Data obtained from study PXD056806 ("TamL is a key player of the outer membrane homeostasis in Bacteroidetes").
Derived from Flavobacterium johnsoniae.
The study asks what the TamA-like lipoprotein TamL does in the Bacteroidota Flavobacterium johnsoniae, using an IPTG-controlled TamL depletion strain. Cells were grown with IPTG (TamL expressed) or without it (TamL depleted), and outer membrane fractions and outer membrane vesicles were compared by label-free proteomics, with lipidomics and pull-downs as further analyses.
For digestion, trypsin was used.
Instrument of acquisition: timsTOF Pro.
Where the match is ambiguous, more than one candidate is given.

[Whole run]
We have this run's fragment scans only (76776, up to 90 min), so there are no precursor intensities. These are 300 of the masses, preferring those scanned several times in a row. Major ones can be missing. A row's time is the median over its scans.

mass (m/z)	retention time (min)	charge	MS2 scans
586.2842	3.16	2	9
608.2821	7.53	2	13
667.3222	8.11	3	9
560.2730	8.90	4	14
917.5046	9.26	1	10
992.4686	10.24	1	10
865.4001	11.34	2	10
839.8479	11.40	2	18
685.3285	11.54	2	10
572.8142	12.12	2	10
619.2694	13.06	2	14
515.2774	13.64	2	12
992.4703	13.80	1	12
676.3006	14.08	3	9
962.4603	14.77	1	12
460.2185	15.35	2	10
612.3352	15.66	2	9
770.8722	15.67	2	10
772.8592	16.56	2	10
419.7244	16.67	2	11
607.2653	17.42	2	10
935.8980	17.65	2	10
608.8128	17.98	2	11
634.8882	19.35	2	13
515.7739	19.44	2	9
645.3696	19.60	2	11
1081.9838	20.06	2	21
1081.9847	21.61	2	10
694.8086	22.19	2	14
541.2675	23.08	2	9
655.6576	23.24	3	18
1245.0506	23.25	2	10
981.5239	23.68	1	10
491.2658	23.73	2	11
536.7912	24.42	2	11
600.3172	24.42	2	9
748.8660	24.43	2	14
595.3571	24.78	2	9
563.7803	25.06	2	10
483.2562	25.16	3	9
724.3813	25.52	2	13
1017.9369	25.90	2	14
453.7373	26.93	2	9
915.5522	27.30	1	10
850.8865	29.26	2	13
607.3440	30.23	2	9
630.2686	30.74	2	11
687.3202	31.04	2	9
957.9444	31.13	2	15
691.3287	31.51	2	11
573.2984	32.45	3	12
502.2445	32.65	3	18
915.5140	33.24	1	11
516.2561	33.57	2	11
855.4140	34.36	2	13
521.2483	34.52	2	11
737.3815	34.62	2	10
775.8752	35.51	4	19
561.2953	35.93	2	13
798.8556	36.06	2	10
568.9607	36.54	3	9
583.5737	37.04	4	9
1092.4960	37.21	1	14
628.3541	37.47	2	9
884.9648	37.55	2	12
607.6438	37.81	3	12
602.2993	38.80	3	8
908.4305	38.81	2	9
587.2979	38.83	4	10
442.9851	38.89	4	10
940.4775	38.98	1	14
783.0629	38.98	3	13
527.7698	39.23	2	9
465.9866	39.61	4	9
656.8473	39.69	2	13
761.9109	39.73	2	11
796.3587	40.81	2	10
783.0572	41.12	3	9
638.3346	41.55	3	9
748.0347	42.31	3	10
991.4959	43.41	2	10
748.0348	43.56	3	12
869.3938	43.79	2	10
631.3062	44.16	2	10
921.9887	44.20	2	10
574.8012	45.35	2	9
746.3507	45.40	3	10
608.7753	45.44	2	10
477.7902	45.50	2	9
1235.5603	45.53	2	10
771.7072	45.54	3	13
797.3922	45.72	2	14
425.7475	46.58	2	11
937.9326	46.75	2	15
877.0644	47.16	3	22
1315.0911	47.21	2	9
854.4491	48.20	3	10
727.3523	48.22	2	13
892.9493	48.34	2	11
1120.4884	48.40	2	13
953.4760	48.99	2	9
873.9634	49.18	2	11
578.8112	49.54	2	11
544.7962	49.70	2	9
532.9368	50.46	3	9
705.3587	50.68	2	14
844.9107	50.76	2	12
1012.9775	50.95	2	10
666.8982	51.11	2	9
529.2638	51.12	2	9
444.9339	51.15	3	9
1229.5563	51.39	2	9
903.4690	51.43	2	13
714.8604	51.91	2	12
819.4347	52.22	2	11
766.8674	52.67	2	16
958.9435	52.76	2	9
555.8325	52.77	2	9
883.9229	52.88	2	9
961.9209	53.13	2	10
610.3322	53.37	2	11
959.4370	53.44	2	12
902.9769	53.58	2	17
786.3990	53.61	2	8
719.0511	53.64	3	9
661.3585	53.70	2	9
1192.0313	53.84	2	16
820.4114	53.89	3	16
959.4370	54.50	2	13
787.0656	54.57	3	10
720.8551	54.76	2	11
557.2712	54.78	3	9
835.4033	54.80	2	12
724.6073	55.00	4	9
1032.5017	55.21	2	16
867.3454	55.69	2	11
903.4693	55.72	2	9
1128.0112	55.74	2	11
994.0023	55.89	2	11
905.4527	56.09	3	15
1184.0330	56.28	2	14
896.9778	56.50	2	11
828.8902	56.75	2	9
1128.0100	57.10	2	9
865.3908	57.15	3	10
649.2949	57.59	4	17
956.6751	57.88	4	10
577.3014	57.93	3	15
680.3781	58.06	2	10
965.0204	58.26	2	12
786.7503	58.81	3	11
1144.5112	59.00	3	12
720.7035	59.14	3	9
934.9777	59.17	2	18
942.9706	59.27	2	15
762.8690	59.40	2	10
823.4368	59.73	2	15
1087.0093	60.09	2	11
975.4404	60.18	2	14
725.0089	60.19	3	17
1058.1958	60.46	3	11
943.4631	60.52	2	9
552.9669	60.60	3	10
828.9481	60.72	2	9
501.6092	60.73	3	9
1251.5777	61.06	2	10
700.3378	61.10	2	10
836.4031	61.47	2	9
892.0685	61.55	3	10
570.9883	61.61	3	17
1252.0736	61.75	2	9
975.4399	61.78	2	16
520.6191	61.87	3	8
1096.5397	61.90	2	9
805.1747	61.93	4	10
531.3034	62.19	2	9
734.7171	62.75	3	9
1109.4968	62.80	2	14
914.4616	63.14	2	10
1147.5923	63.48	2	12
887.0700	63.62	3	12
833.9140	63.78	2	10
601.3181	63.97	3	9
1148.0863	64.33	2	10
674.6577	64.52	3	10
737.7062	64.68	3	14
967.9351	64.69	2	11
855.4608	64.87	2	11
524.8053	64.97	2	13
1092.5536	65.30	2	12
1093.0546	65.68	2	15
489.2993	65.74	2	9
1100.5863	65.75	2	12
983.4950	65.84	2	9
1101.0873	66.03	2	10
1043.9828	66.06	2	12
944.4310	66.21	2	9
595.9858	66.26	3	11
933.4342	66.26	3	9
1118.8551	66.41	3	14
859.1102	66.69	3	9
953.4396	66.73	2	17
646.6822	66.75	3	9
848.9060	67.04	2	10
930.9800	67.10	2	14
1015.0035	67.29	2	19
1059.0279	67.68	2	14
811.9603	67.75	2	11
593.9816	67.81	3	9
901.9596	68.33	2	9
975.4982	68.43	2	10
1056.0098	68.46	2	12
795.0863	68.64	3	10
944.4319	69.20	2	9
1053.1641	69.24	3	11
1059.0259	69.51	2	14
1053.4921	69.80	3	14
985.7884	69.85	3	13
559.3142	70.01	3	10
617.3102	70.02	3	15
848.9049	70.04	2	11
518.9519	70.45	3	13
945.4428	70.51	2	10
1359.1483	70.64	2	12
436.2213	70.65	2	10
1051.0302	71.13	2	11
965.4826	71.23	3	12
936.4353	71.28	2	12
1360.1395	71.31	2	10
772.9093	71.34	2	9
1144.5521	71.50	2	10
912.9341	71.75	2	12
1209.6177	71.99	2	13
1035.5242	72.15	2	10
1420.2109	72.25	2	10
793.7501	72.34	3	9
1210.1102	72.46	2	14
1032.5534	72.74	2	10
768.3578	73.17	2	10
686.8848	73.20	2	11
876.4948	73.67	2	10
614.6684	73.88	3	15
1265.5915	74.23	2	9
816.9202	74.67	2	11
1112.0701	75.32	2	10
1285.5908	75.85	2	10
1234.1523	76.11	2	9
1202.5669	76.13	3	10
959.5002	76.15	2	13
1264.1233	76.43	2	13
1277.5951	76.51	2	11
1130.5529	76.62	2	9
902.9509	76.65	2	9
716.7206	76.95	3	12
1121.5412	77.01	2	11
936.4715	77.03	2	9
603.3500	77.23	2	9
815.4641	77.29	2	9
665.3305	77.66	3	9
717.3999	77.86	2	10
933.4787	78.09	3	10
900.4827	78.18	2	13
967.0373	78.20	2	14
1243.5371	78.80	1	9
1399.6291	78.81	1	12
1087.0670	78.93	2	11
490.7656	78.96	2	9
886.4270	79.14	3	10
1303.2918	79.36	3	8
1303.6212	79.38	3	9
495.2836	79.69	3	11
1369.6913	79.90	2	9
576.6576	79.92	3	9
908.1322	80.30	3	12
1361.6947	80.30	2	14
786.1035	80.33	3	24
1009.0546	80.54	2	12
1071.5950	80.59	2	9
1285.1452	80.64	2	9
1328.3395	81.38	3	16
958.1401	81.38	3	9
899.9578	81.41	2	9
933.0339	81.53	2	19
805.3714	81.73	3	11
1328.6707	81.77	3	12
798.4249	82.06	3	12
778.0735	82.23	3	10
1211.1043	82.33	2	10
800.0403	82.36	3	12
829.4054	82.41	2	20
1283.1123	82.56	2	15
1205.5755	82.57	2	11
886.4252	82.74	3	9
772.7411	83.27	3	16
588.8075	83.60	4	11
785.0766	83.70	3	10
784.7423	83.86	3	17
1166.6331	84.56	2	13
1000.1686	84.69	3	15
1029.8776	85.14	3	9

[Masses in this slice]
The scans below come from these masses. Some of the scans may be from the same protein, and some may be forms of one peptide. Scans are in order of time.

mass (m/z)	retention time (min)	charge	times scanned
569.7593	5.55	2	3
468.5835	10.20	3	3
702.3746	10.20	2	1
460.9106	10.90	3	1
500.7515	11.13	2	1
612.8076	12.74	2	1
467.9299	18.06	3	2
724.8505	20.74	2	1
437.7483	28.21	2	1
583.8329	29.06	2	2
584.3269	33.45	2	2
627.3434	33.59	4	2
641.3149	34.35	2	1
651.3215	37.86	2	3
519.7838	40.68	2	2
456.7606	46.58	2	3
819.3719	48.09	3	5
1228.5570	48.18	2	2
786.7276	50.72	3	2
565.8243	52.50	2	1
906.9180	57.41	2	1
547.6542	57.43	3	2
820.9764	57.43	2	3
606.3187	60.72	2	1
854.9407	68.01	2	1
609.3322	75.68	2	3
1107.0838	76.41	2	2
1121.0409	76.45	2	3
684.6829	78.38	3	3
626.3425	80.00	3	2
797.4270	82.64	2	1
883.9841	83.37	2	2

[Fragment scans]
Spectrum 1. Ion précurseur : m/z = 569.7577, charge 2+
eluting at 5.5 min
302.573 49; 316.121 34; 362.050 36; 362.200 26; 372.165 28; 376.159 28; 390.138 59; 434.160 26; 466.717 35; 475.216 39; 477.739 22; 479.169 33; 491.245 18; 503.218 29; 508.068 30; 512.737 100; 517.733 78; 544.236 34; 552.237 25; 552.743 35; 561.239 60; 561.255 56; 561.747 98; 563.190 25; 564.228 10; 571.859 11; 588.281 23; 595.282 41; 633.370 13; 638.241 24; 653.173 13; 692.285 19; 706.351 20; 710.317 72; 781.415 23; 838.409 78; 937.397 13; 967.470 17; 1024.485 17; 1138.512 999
Annotated peaks: y_8-H2O 2+ 475.216; y_9 2+ 512.737; b_5 544.236; prec-NH3 2+ 561.239; y_5 595.282; y_6 710.317; y_7 838.409; y_9 1024.485; prec 1138.512
Peptide call: NGEKDSEFGR (fairly high, 90%)

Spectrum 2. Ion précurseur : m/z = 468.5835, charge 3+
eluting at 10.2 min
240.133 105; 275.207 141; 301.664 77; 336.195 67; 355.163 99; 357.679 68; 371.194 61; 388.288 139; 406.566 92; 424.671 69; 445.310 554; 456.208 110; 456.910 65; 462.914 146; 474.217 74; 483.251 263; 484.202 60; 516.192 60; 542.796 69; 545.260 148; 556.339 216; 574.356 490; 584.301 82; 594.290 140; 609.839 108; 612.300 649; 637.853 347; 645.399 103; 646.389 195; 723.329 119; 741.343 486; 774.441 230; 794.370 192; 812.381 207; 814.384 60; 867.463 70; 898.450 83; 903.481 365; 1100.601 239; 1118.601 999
Annotated peaks: y_2 275.207; b_4-H2O 355.163; int. AEGL 371.194; y_3 388.288; y_4 445.310; prec-NH3 3+ 462.914; int. SKEE 474.217; b_5-H2O 483.251; y_5-H2O 556.339; y_5 574.356; b_6-H2O 612.300; y_12 2+ 637.853; y_6 645.399; b_7-H2O 741.343; y_7 774.441; b_8-H2O 812.381; y_8 903.481; y_10-H2O 1100.601; y_10 1118.601
Peptide call: EGVSKEEAEGLKK (high, 99%)

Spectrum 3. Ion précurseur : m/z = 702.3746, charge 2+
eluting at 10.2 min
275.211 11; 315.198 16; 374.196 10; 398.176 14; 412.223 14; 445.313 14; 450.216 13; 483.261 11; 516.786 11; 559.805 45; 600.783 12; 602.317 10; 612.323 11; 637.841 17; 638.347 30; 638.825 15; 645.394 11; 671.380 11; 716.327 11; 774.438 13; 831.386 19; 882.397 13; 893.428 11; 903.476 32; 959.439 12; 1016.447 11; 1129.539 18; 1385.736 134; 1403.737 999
Same neutral mass as scan 2, at another charge and at about the same time. The peaks in common include scan 2's y_2, y_4, y_6, y_7, y_8 and y_12 2+.
Annotated peaks: y_2 275.211; y_4 445.313; b_5-H2O 483.261; y_10 2+ 559.805; y_12 2+ 637.841; y_6 645.394; y_7 774.438; y_8 903.476; b_9 959.439; b_10 1016.447; b_11 1129.539; prec 1403.737
Peptide call: EGVSKEEAEGLKK (fairly high, 90%)

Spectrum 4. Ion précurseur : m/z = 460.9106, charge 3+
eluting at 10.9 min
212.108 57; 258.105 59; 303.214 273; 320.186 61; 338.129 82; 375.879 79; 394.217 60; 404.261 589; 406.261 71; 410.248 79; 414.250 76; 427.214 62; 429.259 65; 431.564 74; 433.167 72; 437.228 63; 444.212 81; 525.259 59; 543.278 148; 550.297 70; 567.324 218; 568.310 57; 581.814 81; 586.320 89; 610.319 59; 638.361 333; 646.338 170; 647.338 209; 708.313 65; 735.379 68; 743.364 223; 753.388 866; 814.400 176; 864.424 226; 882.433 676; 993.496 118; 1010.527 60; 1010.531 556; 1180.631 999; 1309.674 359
Annotated peaks: b_3 258.105; y_2 303.214; y_10 3+ 394.217; y_3 404.261; y_11 3+ 437.228; int. KEDA 444.212; y_4-NH3 550.297; y_4 567.324; y_10-H2O 2+ 581.814; b_6-H2O 610.319; y_5 638.361; y_11-H2O 2+ 646.338; y_6-H2O 735.379; y_6 753.388; b_8 814.400; y_7-H2O 864.424; y_7 882.433; y_8-NH3 993.496; y_8 1010.527; y_10 1180.631; y_11 1309.674
Peptide call: AEGLKEDAYTKR (high, 99%)

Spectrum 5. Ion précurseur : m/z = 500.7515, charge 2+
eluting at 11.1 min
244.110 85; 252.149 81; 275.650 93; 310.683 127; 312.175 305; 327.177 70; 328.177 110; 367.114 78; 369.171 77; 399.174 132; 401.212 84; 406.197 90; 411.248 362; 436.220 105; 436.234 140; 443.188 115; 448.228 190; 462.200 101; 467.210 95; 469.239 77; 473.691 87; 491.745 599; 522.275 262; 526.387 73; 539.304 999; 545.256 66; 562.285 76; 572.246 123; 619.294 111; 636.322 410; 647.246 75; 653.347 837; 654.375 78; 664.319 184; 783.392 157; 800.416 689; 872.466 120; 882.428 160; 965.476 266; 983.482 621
Annotated peaks: y_2 312.175; y_5 2+ 327.177; y_3 411.248; y_7 2+ 436.234; b_4 462.200; prec-H2O 2+ 491.745; y_4-NH3 522.275; y_4 539.304; b_5-H2O 572.246; y_5-NH3 636.322; y_5 653.347; y_6-NH3 783.392; y_6 800.416
Peptide call: EAFNQVHR (high, 99%)

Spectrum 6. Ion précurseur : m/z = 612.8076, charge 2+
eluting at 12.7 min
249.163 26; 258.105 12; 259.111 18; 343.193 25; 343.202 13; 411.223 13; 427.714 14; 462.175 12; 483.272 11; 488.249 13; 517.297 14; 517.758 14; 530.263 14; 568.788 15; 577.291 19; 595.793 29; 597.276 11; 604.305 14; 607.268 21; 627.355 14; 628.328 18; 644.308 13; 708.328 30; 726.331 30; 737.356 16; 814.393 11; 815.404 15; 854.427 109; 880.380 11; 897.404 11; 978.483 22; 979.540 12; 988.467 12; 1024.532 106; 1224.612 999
Relative to scan 4, this peptide measures about 156.11 Da lighter. Shared peaks include scan 4's b_3 and b_8. Shifted by that mass: scan 4's y_4 to 411.223 (y_3 here), y_7 to 726.331 (y_6 here), y_8 to 854.427 (y_7 here), y_10 to 1024.532 (y_9 here).
Annotated peaks: b_3 258.105; y_3 411.223; y_7 2+ 427.714; y_10 2+ 577.291; b_6 628.328; y_6-H2O 708.328; y_6 726.331; b_8 814.393; y_7 854.427; y_9 1024.532; prec 1224.612
Peptide call: AEGLKEDAYTK (high, 99%)

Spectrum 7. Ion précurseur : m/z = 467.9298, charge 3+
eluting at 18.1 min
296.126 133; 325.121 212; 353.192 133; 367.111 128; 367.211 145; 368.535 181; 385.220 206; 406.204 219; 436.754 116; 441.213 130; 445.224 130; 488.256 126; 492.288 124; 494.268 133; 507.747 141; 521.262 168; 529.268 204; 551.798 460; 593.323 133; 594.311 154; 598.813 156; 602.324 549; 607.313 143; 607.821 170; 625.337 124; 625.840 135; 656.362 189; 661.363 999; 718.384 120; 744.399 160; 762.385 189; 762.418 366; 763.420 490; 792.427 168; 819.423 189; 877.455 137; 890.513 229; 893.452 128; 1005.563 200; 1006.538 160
Annotated peaks: y_3-H2O 367.211; y_3 385.220; y_7-H2O 2+ 436.754; b_5-H2O 494.268; y_9 2+ 551.798; y_10-H2O 2+ 593.323; y_10 2+ 602.324; y_5 661.363; int. PDKTYI 718.384; y_6-H2O 744.399; y_6 762.418; y_7 890.513
Peptide call: VVTPDKTYITHK (high, 99%)

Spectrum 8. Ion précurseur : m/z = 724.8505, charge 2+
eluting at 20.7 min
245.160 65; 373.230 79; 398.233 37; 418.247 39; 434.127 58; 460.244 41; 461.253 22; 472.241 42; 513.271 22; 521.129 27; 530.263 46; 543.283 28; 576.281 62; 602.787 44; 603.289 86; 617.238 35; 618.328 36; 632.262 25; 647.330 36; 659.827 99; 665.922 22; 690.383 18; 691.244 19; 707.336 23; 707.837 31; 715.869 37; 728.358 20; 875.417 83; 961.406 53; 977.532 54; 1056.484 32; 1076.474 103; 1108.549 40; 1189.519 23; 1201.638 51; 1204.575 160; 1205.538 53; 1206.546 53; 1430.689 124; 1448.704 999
Annotated peaks: b_3 373.230; y_4 460.244; y_11 2+ 602.787; y_10 1076.474; y_11 1204.575; b_11 1205.538; b_11 iso1 1206.546; prec 1448.704
Peptide call: MIKSDAIDDTDPK (fairly high, 90%)

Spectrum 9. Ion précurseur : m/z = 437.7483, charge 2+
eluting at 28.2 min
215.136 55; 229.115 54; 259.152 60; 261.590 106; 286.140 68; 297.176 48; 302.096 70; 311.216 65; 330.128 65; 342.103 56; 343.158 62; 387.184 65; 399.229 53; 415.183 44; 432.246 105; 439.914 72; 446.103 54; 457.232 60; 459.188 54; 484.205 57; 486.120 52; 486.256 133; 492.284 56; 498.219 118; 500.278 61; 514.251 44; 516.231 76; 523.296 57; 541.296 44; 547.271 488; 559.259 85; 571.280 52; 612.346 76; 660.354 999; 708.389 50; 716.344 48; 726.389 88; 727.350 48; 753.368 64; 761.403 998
Annotated peaks: b_2 215.136; int. IDG 286.140; int. DGE 302.096; int. TIDG 387.184; int. IDGE 415.183; y_4 432.246; b_5 500.278; y_5 547.271; y_6 660.354; y_7 761.403
Peptide call: ITIDGEVK (high, 99%)

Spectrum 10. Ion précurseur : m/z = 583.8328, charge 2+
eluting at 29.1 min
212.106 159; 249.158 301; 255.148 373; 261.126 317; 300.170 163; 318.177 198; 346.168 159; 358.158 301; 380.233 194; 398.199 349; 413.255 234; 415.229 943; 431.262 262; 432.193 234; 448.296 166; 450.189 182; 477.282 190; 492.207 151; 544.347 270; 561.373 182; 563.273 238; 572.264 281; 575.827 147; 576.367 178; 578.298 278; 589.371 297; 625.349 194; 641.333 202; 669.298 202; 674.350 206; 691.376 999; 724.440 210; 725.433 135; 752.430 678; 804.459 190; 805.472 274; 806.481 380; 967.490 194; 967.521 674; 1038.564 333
Annotated peaks: y_3 318.177; y_4-NH3 398.199; y_4 415.229; a_5 561.373; y_5 578.298; b_5 589.371; y_6-NH3 674.350; y_6 691.376; a_6 724.440; b_6 752.430; y_7 804.459; y_8 967.521; y_9 1038.564
Peptide call: KAYIIYPNGK (high, 99%)

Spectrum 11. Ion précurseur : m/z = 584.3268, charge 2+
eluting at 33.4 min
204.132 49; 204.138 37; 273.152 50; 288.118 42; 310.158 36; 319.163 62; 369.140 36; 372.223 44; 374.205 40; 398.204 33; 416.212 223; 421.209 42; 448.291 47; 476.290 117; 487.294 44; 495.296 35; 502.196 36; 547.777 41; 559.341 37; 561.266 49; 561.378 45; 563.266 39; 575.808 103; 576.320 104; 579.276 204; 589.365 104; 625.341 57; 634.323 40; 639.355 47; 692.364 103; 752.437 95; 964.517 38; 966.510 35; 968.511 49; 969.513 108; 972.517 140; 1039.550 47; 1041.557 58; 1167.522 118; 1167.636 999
Relative to scan 10, this peptide measures about 0.99 Da heavier. The peaks in common include scan 10's b_6. Moved by the same mass: scan 10's y_3 to 319.163, y_4 to 416.212, y_5 to 579.276, y_6 to 692.364, y_8 to 968.511.
Annotated peaks: y_3 319.163; y_4-H2O 398.204; y_4 416.212; a_4 448.291; b_4 476.290; int. IIYP 487.294; prec-NH3 2+ 575.808; y_5 579.276; y_6 692.364; b_6 752.437; b_8 964.517; y_8 968.511; y_9 1039.550
Peptide call: KAYIIYPN(+0.98)GK (high, 98%)

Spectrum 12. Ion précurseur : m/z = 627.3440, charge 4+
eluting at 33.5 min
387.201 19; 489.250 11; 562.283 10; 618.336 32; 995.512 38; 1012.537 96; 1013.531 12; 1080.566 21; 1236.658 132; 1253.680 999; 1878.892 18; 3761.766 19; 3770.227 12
Annotated peaks: nothing assigned
Peptide call: unassigned

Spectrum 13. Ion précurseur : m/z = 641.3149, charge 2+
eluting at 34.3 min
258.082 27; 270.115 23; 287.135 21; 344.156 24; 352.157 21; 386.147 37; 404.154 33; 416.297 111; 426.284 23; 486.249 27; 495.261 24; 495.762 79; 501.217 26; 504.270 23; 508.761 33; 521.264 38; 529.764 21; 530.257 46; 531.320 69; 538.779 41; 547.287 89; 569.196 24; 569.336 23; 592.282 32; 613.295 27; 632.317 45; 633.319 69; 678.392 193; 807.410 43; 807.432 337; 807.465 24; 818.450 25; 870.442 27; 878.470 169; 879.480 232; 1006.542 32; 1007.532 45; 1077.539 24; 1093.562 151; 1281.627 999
Annotated peaks: int. SQA 287.135; b_4-H2O 386.147; b_4 404.154; y_3 416.297; y_8-NH3 2+ 495.261; y_4 531.320; y_9-NH3 2+ 538.779; y_9 2+ 547.287; prec-H2O 2+ 632.317; y_5 678.392; y_6 807.432; y_7 878.470; y_8 1006.542; y_9 1093.562; prec 1281.627
Peptide call: GMSQAEFDKLR (high, 99%)

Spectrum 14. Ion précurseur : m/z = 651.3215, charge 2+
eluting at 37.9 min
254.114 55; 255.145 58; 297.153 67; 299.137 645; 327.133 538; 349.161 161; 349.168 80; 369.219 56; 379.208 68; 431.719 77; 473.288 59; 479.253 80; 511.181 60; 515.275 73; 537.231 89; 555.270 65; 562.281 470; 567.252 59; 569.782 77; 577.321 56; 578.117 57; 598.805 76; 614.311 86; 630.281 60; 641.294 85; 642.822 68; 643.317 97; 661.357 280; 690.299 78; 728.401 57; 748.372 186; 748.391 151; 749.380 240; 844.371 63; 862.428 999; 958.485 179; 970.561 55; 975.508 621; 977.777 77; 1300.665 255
Annotated peaks: a_2 299.137; b_2 327.133; y_3 349.168; y_9 2+ 431.719; y_10-H2O 2+ 479.253; b_4-NH3 537.231; y_6 562.281; y_11 2+ 569.782; b_5 641.294; prec-NH3 2+ 642.822; prec-NH3 2+ iso1 643.317; y_7 661.357; y_8 748.391; y_9 862.428; y_10-NH3 958.485; y_10 975.508
Peptide call: YYINSVGGVDSK (high, 99%)

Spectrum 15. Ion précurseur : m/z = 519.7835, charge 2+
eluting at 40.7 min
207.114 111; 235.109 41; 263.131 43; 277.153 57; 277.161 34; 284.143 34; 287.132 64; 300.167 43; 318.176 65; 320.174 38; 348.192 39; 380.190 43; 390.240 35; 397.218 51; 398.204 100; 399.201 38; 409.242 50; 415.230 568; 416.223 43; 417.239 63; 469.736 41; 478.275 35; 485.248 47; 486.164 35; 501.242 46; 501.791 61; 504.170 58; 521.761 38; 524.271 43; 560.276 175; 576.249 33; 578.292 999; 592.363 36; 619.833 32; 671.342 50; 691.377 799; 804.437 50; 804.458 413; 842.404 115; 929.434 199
Relative to scan 10, the neutral mass is about 128.10 Da lighter. Shared peaks include that scan's y_3, y_4, y_5, y_6 and y_7.
Annotated peaks: a_2 207.114; b_2 235.109; int. YI 277.153; y_3-H2O 300.167; y_3 318.176; b_3 348.192; int. YII 390.240; y_4-H2O 397.218; y_4-NH3 398.204; y_4 415.230; y_5 578.292; y_6 691.377; y_7 804.458
Peptide call: AYIIYPNGK (high, 99%)

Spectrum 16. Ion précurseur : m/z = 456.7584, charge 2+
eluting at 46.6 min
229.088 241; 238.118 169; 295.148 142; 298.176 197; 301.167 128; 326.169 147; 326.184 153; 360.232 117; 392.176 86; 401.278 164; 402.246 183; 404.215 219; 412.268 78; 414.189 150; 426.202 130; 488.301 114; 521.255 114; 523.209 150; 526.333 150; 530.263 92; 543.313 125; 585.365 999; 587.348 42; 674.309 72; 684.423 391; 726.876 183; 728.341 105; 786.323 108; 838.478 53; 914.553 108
Annotated peaks: int. PDL 326.169; y_4 488.301; b_6-NH3 523.209; y_5 585.365; y_6 684.423; y_8-NH3 838.478
Peptide call: GGNVPDLLK (fairly high, 90%)

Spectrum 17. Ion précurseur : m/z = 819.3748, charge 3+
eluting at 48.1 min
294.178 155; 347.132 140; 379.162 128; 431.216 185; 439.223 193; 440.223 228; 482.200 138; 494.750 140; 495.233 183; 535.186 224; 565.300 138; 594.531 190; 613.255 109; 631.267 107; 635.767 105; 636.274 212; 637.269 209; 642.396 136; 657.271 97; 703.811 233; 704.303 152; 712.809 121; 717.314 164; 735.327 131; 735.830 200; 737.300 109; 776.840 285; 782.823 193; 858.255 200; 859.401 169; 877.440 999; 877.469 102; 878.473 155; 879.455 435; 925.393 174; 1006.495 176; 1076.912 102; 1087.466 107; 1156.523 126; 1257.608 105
Annotated peaks: y_2 294.178; int. SYQ 379.162; y_8 2+ 439.223; y_5 565.300; b_11-H2O 2+ 635.767; y_8 877.440; b_9 1087.466
Peptide call: VHDINESEYNSYQPQSGDVFK (low, 60%)

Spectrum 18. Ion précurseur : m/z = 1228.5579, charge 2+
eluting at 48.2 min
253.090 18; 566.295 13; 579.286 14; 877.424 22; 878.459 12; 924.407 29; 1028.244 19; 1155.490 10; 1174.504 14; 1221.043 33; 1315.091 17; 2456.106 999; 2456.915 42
Annotated peaks: b_5 579.286; y_8 877.424; b_8 924.407; b_20 2+ 1155.490; prec 2456.106
Peptide call: VHDINESEYNSYQPQSGDVFK (low, 60%)

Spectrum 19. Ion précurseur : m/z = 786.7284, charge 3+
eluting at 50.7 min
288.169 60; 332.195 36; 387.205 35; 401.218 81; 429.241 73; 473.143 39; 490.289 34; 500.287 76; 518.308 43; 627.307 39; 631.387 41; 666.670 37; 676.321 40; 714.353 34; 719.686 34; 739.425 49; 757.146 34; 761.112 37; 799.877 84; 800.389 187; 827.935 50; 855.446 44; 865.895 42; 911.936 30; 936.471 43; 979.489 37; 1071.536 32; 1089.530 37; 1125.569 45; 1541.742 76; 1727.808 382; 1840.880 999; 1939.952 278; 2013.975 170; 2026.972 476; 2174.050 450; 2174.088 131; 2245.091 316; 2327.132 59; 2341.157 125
Annotated peaks: b_3 332.195; b_4-H2O 401.218; b_5-H2O 500.287; b_6 631.387; y_6 739.425; y_14 2+ 799.877; y_16-H2O 2+ 911.936; y_13 1541.742; y_15 1727.808; y_16 1840.880; y_17 1939.952; y_18 2026.972; y_19 2174.050; y_20 2245.091
Peptide call: IAFSVIEGDQQTTNDADRIHK (fairly high, 90%)

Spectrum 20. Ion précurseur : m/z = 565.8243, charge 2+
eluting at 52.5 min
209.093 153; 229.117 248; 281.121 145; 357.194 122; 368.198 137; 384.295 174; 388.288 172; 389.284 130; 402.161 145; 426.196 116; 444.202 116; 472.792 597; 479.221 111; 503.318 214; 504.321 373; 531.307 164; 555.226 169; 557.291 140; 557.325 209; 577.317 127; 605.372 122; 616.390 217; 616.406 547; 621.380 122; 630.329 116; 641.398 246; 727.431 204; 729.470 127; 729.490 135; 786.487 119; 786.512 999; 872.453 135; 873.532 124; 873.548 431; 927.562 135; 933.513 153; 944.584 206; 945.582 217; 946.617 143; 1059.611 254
Annotated peaks: b_4 402.161; y_8 2+ 472.792; y_4 503.318; y_5 616.406; y_6 729.490; y_8-NH3 927.562; y_8 944.584; y_8 iso1 945.582; y_9 1059.611
Peptide call: ADNTLIKDLK (high, 98%)

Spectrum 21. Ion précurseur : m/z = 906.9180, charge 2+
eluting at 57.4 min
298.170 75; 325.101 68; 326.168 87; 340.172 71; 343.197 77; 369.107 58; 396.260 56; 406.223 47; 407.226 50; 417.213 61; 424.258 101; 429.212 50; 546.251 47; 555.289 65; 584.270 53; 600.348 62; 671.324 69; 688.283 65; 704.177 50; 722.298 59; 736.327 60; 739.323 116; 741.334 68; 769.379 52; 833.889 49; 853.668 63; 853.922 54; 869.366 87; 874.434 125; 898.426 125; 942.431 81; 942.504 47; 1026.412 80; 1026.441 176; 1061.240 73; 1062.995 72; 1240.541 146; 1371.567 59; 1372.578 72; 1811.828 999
Annotated peaks: b_3-NH3 326.168; b_3 343.197; b_4-H2O 424.258; b_5-H2O 555.289; y_6-NH3 722.298; y_6 739.323; b_7-H2O 769.379; y_15-H2O 2+ 833.889; b_8 874.434; y_9 1026.441; y_11 1240.541; y_12 1371.567; y_12 iso1 1372.578
Peptide call: QITVMDVSAEYNDEAK (fairly high, 90%)

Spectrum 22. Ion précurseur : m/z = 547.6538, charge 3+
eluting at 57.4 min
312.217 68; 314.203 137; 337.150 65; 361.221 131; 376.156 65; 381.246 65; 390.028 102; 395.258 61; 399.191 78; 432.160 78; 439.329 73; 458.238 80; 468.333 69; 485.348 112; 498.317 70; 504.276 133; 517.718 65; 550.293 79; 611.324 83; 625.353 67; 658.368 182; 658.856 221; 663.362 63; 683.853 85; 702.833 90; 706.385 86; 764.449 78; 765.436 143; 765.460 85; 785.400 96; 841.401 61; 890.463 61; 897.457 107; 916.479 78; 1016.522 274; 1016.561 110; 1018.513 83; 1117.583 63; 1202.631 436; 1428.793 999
Annotated peaks: b_4 439.329; y_8 2+ 458.238; y_4 485.348; y_12 2+ 658.368; y_13-NH3 2+ 706.385; y_14 2+ 764.449; y_8-H2O 897.457; y_9 1016.522; y_11 1202.631; y_13 1428.793
Peptide call: IVIISVTEGEDKPLK (high, 99%)

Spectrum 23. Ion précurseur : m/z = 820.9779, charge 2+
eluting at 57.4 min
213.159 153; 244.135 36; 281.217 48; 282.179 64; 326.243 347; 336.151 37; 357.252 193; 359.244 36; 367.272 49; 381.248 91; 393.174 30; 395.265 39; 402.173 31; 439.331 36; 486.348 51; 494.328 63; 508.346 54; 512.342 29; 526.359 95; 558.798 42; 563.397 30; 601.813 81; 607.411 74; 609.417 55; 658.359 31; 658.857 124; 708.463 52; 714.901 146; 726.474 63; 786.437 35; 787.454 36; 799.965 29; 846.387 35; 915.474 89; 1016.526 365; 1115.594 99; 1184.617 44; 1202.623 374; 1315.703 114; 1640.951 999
Same neutral mass as scan 22, at another charge and at about the same time. Recurring here: that scan's b_4, y_9, y_11 and y_12 2+.
Annotated peaks: b_2 213.159; b_3 326.243; y_3 357.252; b_4 439.331; b_5-H2O 508.346; b_5 526.359; y_11 2+ 601.813; b_6-H2O 607.411; y_12 2+ 658.359; b_7-H2O 708.463; y_13 2+ 714.901; b_7 726.474; y_7 786.437; y_8 915.474; y_9 1016.526; y_10 1115.594; y_11-H2O 1184.617; y_11 1202.623; y_12 1315.703; prec 1640.951
Peptide call: IVIISVTEGEDKPLK (high, 99%)

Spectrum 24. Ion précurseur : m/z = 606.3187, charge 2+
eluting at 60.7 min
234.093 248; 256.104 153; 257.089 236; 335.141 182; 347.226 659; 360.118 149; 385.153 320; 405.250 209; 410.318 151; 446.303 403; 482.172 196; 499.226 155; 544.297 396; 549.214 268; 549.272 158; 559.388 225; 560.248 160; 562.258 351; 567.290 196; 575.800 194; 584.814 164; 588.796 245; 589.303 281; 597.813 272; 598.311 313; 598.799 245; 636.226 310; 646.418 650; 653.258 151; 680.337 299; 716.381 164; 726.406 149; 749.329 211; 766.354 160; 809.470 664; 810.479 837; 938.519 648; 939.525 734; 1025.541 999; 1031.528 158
Annotated peaks: b_2-H2O 256.104; y_3 347.226; b_3-H2O 385.153; y_7 2+ 405.250; y_4 446.303; y_5 559.388; prec-NH3 2+ 597.813; prec-NH3 2+ iso1 598.311; y_6 646.418; b_5 653.258; b_6 766.354; y_7 809.470; y_8 938.519; y_8 iso1 939.525; y_9 1025.541
Peptide call: WSEYSLVISK (high, 99%)

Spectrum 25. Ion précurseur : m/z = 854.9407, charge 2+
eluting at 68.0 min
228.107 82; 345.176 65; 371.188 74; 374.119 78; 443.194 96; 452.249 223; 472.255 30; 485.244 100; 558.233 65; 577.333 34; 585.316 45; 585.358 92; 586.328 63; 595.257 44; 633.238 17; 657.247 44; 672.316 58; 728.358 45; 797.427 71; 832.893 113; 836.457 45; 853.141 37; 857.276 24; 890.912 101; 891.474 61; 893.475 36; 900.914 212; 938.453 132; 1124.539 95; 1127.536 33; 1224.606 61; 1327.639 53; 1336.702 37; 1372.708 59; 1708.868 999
Annotated peaks: a_3 345.176; int. EDE 374.119; y_4 452.249; b_5 585.316; y_14 2+ 797.427; y_8 938.453; y_10 1124.539; b_12-NH3 1327.639; y_12 1336.702; prec 1708.868
Peptide call: DKELVSVEDELSFAK (fairly high, 90%)

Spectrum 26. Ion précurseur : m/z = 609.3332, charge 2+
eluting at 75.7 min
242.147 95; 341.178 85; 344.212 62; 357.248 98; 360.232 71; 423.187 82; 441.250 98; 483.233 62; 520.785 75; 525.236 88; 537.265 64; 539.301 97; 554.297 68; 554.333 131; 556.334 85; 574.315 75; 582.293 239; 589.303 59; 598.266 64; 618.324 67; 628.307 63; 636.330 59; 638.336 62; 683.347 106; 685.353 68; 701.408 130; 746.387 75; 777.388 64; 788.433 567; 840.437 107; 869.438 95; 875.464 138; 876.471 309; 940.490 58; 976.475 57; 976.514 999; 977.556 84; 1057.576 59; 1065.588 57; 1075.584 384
Annotated peaks: b_3 242.147; int. TSSF 423.187; y_3 441.250; y_4 554.333; y_5 701.408; y_6 788.433; y_7 875.464; y_8 976.514; y_9-H2O 1057.576; y_9 1075.584
Peptide call: AAVTSSFLFFK (high, 99%)

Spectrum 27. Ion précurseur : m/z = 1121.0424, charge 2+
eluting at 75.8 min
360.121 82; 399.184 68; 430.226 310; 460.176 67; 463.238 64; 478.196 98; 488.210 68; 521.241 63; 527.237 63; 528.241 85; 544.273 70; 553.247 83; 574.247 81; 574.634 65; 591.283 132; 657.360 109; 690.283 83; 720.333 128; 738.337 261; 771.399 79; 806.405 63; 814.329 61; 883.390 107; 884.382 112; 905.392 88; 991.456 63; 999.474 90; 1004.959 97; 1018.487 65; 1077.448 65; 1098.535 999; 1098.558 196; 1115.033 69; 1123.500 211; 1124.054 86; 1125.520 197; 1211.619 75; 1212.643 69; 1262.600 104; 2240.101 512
Annotated peaks: y_4 430.226; b_4-H2O 460.176; b_4 478.196; y_5-NH3 527.237; y_5 544.273; b_5-NH3 574.247; b_5 591.283; y_6 657.360; b_6-H2O 720.333; b_6 738.337; y_7 771.399; b_7-H2O 883.390; b_7-NH3 884.382; y_10 1098.535; b_9-H2O 1125.520; y_11 1211.619
Peptide call: FENSLFYELPTENINPDAK (high, 99%)

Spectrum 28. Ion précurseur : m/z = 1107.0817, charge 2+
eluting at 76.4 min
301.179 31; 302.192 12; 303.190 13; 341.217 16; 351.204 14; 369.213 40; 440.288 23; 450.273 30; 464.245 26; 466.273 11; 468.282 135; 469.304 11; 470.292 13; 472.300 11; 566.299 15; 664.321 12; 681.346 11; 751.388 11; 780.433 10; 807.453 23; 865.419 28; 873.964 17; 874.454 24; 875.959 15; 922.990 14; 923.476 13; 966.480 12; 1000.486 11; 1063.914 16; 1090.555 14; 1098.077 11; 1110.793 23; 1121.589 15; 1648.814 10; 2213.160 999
Annotated peaks: a_4 341.217; b_4-H2O 351.204; b_4 369.213; a_5 440.288; b_5-H2O 450.273; y_4 464.245; b_5 468.282; y_6 751.388; b_8 807.453; y_7 865.419; y_16 2+ 922.990; y_8 966.480; prec-H2O 2+ 1098.077; y_14 1648.814; prec 2213.160
Peptide call: APTVVPLENNIVTNWTYPGK (fairly high, 90%)

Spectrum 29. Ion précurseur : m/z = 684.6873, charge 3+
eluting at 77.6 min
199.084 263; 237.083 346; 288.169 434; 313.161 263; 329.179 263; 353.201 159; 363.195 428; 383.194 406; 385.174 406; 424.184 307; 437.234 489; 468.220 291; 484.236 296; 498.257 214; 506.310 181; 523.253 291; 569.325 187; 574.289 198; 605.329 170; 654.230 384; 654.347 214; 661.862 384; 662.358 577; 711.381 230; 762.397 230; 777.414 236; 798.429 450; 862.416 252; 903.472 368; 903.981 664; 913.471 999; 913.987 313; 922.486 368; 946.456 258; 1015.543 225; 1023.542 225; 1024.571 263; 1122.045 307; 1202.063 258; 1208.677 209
Annotated peaks: y_5 605.329; y_12 2+ 661.862; y_6 662.358; y_13 2+ 711.381; y_17-H2O 2+ 903.472; y_17-H2O 2+ iso1 903.981; y_8 922.486; y_9 1023.542
Peptide call: DLETATVDAITLFGDKNTK (fairly high, 90%)

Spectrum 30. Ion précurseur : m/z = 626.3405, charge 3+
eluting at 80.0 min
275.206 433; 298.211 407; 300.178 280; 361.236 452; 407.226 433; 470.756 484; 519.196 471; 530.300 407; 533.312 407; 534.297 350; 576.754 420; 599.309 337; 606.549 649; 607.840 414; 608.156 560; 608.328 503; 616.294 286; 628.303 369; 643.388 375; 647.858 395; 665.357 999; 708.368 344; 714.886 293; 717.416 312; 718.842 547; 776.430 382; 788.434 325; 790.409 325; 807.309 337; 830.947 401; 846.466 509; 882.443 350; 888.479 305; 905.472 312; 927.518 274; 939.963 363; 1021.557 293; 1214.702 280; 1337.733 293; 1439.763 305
Annotated peaks: y_2 275.206; b_5-H2O 530.300; y_11 2+ 607.840; y_12 2+ 665.357; y_13 2+ 714.886; y_7 776.430; y_14 2+ 788.434; y_16 2+ 888.479; y_8 905.472
Peptide call: TSIFVDPVLEMIEGAKK (high, 99%)

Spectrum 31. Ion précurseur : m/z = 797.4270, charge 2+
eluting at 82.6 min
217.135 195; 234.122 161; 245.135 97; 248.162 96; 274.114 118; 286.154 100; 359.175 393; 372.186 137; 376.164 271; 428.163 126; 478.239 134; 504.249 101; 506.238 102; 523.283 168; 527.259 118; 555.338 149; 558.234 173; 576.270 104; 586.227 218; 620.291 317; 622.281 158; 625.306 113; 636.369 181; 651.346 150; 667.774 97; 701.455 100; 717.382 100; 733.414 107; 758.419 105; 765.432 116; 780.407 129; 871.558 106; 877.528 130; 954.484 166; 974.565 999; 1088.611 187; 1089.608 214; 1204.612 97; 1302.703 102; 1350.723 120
Annotated peaks: a_2 217.135; b_2 245.135; y_2 248.162; b_3 359.175; int. NFN 376.164; b_4 506.238; y_4 523.283; b_5 620.291; y_5 636.369; y_7 877.528; y_8 974.565; y_9 1088.611; y_9 iso1 1089.608
Peptide call: MINFNPLQLFQTK (high, 99%)

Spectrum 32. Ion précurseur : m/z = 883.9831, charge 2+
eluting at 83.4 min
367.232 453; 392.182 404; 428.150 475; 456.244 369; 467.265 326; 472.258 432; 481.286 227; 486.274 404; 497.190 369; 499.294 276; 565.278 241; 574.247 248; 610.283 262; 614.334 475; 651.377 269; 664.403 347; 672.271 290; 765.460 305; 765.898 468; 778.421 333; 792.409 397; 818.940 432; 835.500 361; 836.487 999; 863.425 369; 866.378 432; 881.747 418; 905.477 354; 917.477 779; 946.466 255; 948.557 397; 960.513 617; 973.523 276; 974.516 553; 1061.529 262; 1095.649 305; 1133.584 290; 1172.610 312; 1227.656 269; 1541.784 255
Annotated peaks: b_4 456.244; y_5 651.377; y_14-NH3 2+ 818.940; y_7 835.500; y_9 1095.649
Peptide call: ILNDTDFLAIDYLLK (fairly high, 90%)

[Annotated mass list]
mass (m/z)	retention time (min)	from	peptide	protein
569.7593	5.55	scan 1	NGEKDSEFGR	Polysaccharide export protein (A5FN31)
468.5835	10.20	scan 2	EGVSKEEAEGLKK	rplL
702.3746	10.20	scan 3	EGVSKEEAEGLKK	rplL
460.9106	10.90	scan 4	AEGLKEDAYTKR	Polysaccharide export protein (A5FN31)
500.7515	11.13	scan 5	EAFNQVHR	Type I restriction enzyme endonuclease subunit (A5FBL4)
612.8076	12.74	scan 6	AEGLKEDAYTK	Polysaccharide export protein (A5FN31)
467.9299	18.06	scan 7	VVTPDKTYITHK	Two component transcriptional regulator, LytTR family (A0A1M5IC98)
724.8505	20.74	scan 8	MIKSDAIDDTDPK	Polysaccharide export protein (A5FN31)
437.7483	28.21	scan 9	ITIDGEVK	Polysaccharide export protein (A5FN31)
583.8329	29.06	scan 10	KAYIIYPNGK	Polysaccharide export protein (A5FN31)
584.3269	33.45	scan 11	KAYIIYPN(+0.98)GK	Polysaccharide export protein (A5FN31)
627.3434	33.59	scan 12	unlabelled	-
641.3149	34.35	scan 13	GMSQAEFDKLR	Polysaccharide export protein (A5FN31)
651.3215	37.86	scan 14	YYINSVGGVDSK	Polysaccharide export protein (A5FN31)
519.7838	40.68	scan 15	AYIIYPNGK	Polysaccharide export protein (A5FN31)
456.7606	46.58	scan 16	GGNVPDLLK	pdxJ
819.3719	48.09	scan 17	VHDINESEYNSYQPQSGDVFK (uncertain)	Polysaccharide export protein (A5FN31), if the peptide is right
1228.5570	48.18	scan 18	VHDINESEYNSYQPQSGDVFK (uncertain)	Polysaccharide export protein (A5FN31), if the peptide is right
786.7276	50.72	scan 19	IAFSVIEGDQQTTNDADRIHK	Hydrogenase accessory protein HypB (A5FD02)
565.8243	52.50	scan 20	ADNTLIKDLK	Type I restriction enzyme endonuclease subunit (A5FBL4)
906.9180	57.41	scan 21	QITVMDVSAEYNDEAK	2TM domain-containing protein (A0A1M6WWH5)
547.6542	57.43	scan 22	IVIISVTEGEDKPLK	Hydrogenase accessory protein HypB (A5FD02)
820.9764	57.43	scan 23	IVIISVTEGEDKPLK	Hydrogenase accessory protein HypB (A5FD02)
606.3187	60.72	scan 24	WSEYSLVISK	Uncharacterized protein (A5FJV6)
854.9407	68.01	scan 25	DKELVSVEDELSFAK	2TM domain-containing protein (A0A1M6WWH5)
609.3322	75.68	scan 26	AAVTSSFLFFK	Polysaccharide export protein (A5FN31)
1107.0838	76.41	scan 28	APTVVPLENNIVTNWTYPGK	Uncharacterized protein (A5FJV6)
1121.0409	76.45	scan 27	FENSLFYELPTENINPDAK	2TM domain-containing protein (A0A1M6WWH5)
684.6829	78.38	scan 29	DLETATVDAITLFGDKNTK	Type I restriction enzyme endonuclease subunit (A5FBL4)
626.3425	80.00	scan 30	TSIFVDPVLEMIEGAKK	pdxJ
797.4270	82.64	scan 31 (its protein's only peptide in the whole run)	MINFNPLQLFQTK	Fucose permease (A0A1M6Q5J1) (rests on one peptide)
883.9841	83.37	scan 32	ILNDTDFLAIDYLLK	Uncharacterized protein (A5FJV6)

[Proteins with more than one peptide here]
- Scans 1, 4, 6, 8, 9, 10, 11, 13, 14, 15 and 26: 10 peptides of Polysaccharide export protein (Fjoh_0353, A5FN31). These scans cover residues 68-78, 104-113, 430-441, 494-501, 537-549, 748-759 and 764-784 of its 830 residues. Scans 17 and 18 may belong here too.
- Scans 5, 20 and 29: 3 peptides of Type I restriction enzyme endonuclease subunit (Fjoh_4396, A5FBL4). These scans cover residues 180-187, 237-246 and 707-725 of its 1038 residues.
- Scans 16 and 30: 2 peptides of Pyridoxine 5'-phosphate synthase (pdxJ, A5FJ95). These scans cover residues 19-27 and 128-144 of its 237 residues.
- Scans 19, 22 and 23: 2 peptides of Hydrogenase accessory protein HypB (Fjoh_3904, A5FD02). These scans cover residues 126-146 and 204-218 of its 284 residues.
- Scans 21, 25 and 27: 3 peptides of 2TM domain-containing protein (SAMN05444388_102487, A0A1M6WWH5). These scans cover residues 211-225, 235-253 and 343-358 of its 445 residues.
- Scans 24, 28 and 32: 3 peptides of Uncharacterized protein (Fjoh_1486, A5FJV6). These scans cover residues 218-237, 510-524 and 688-697 of its 754 residues.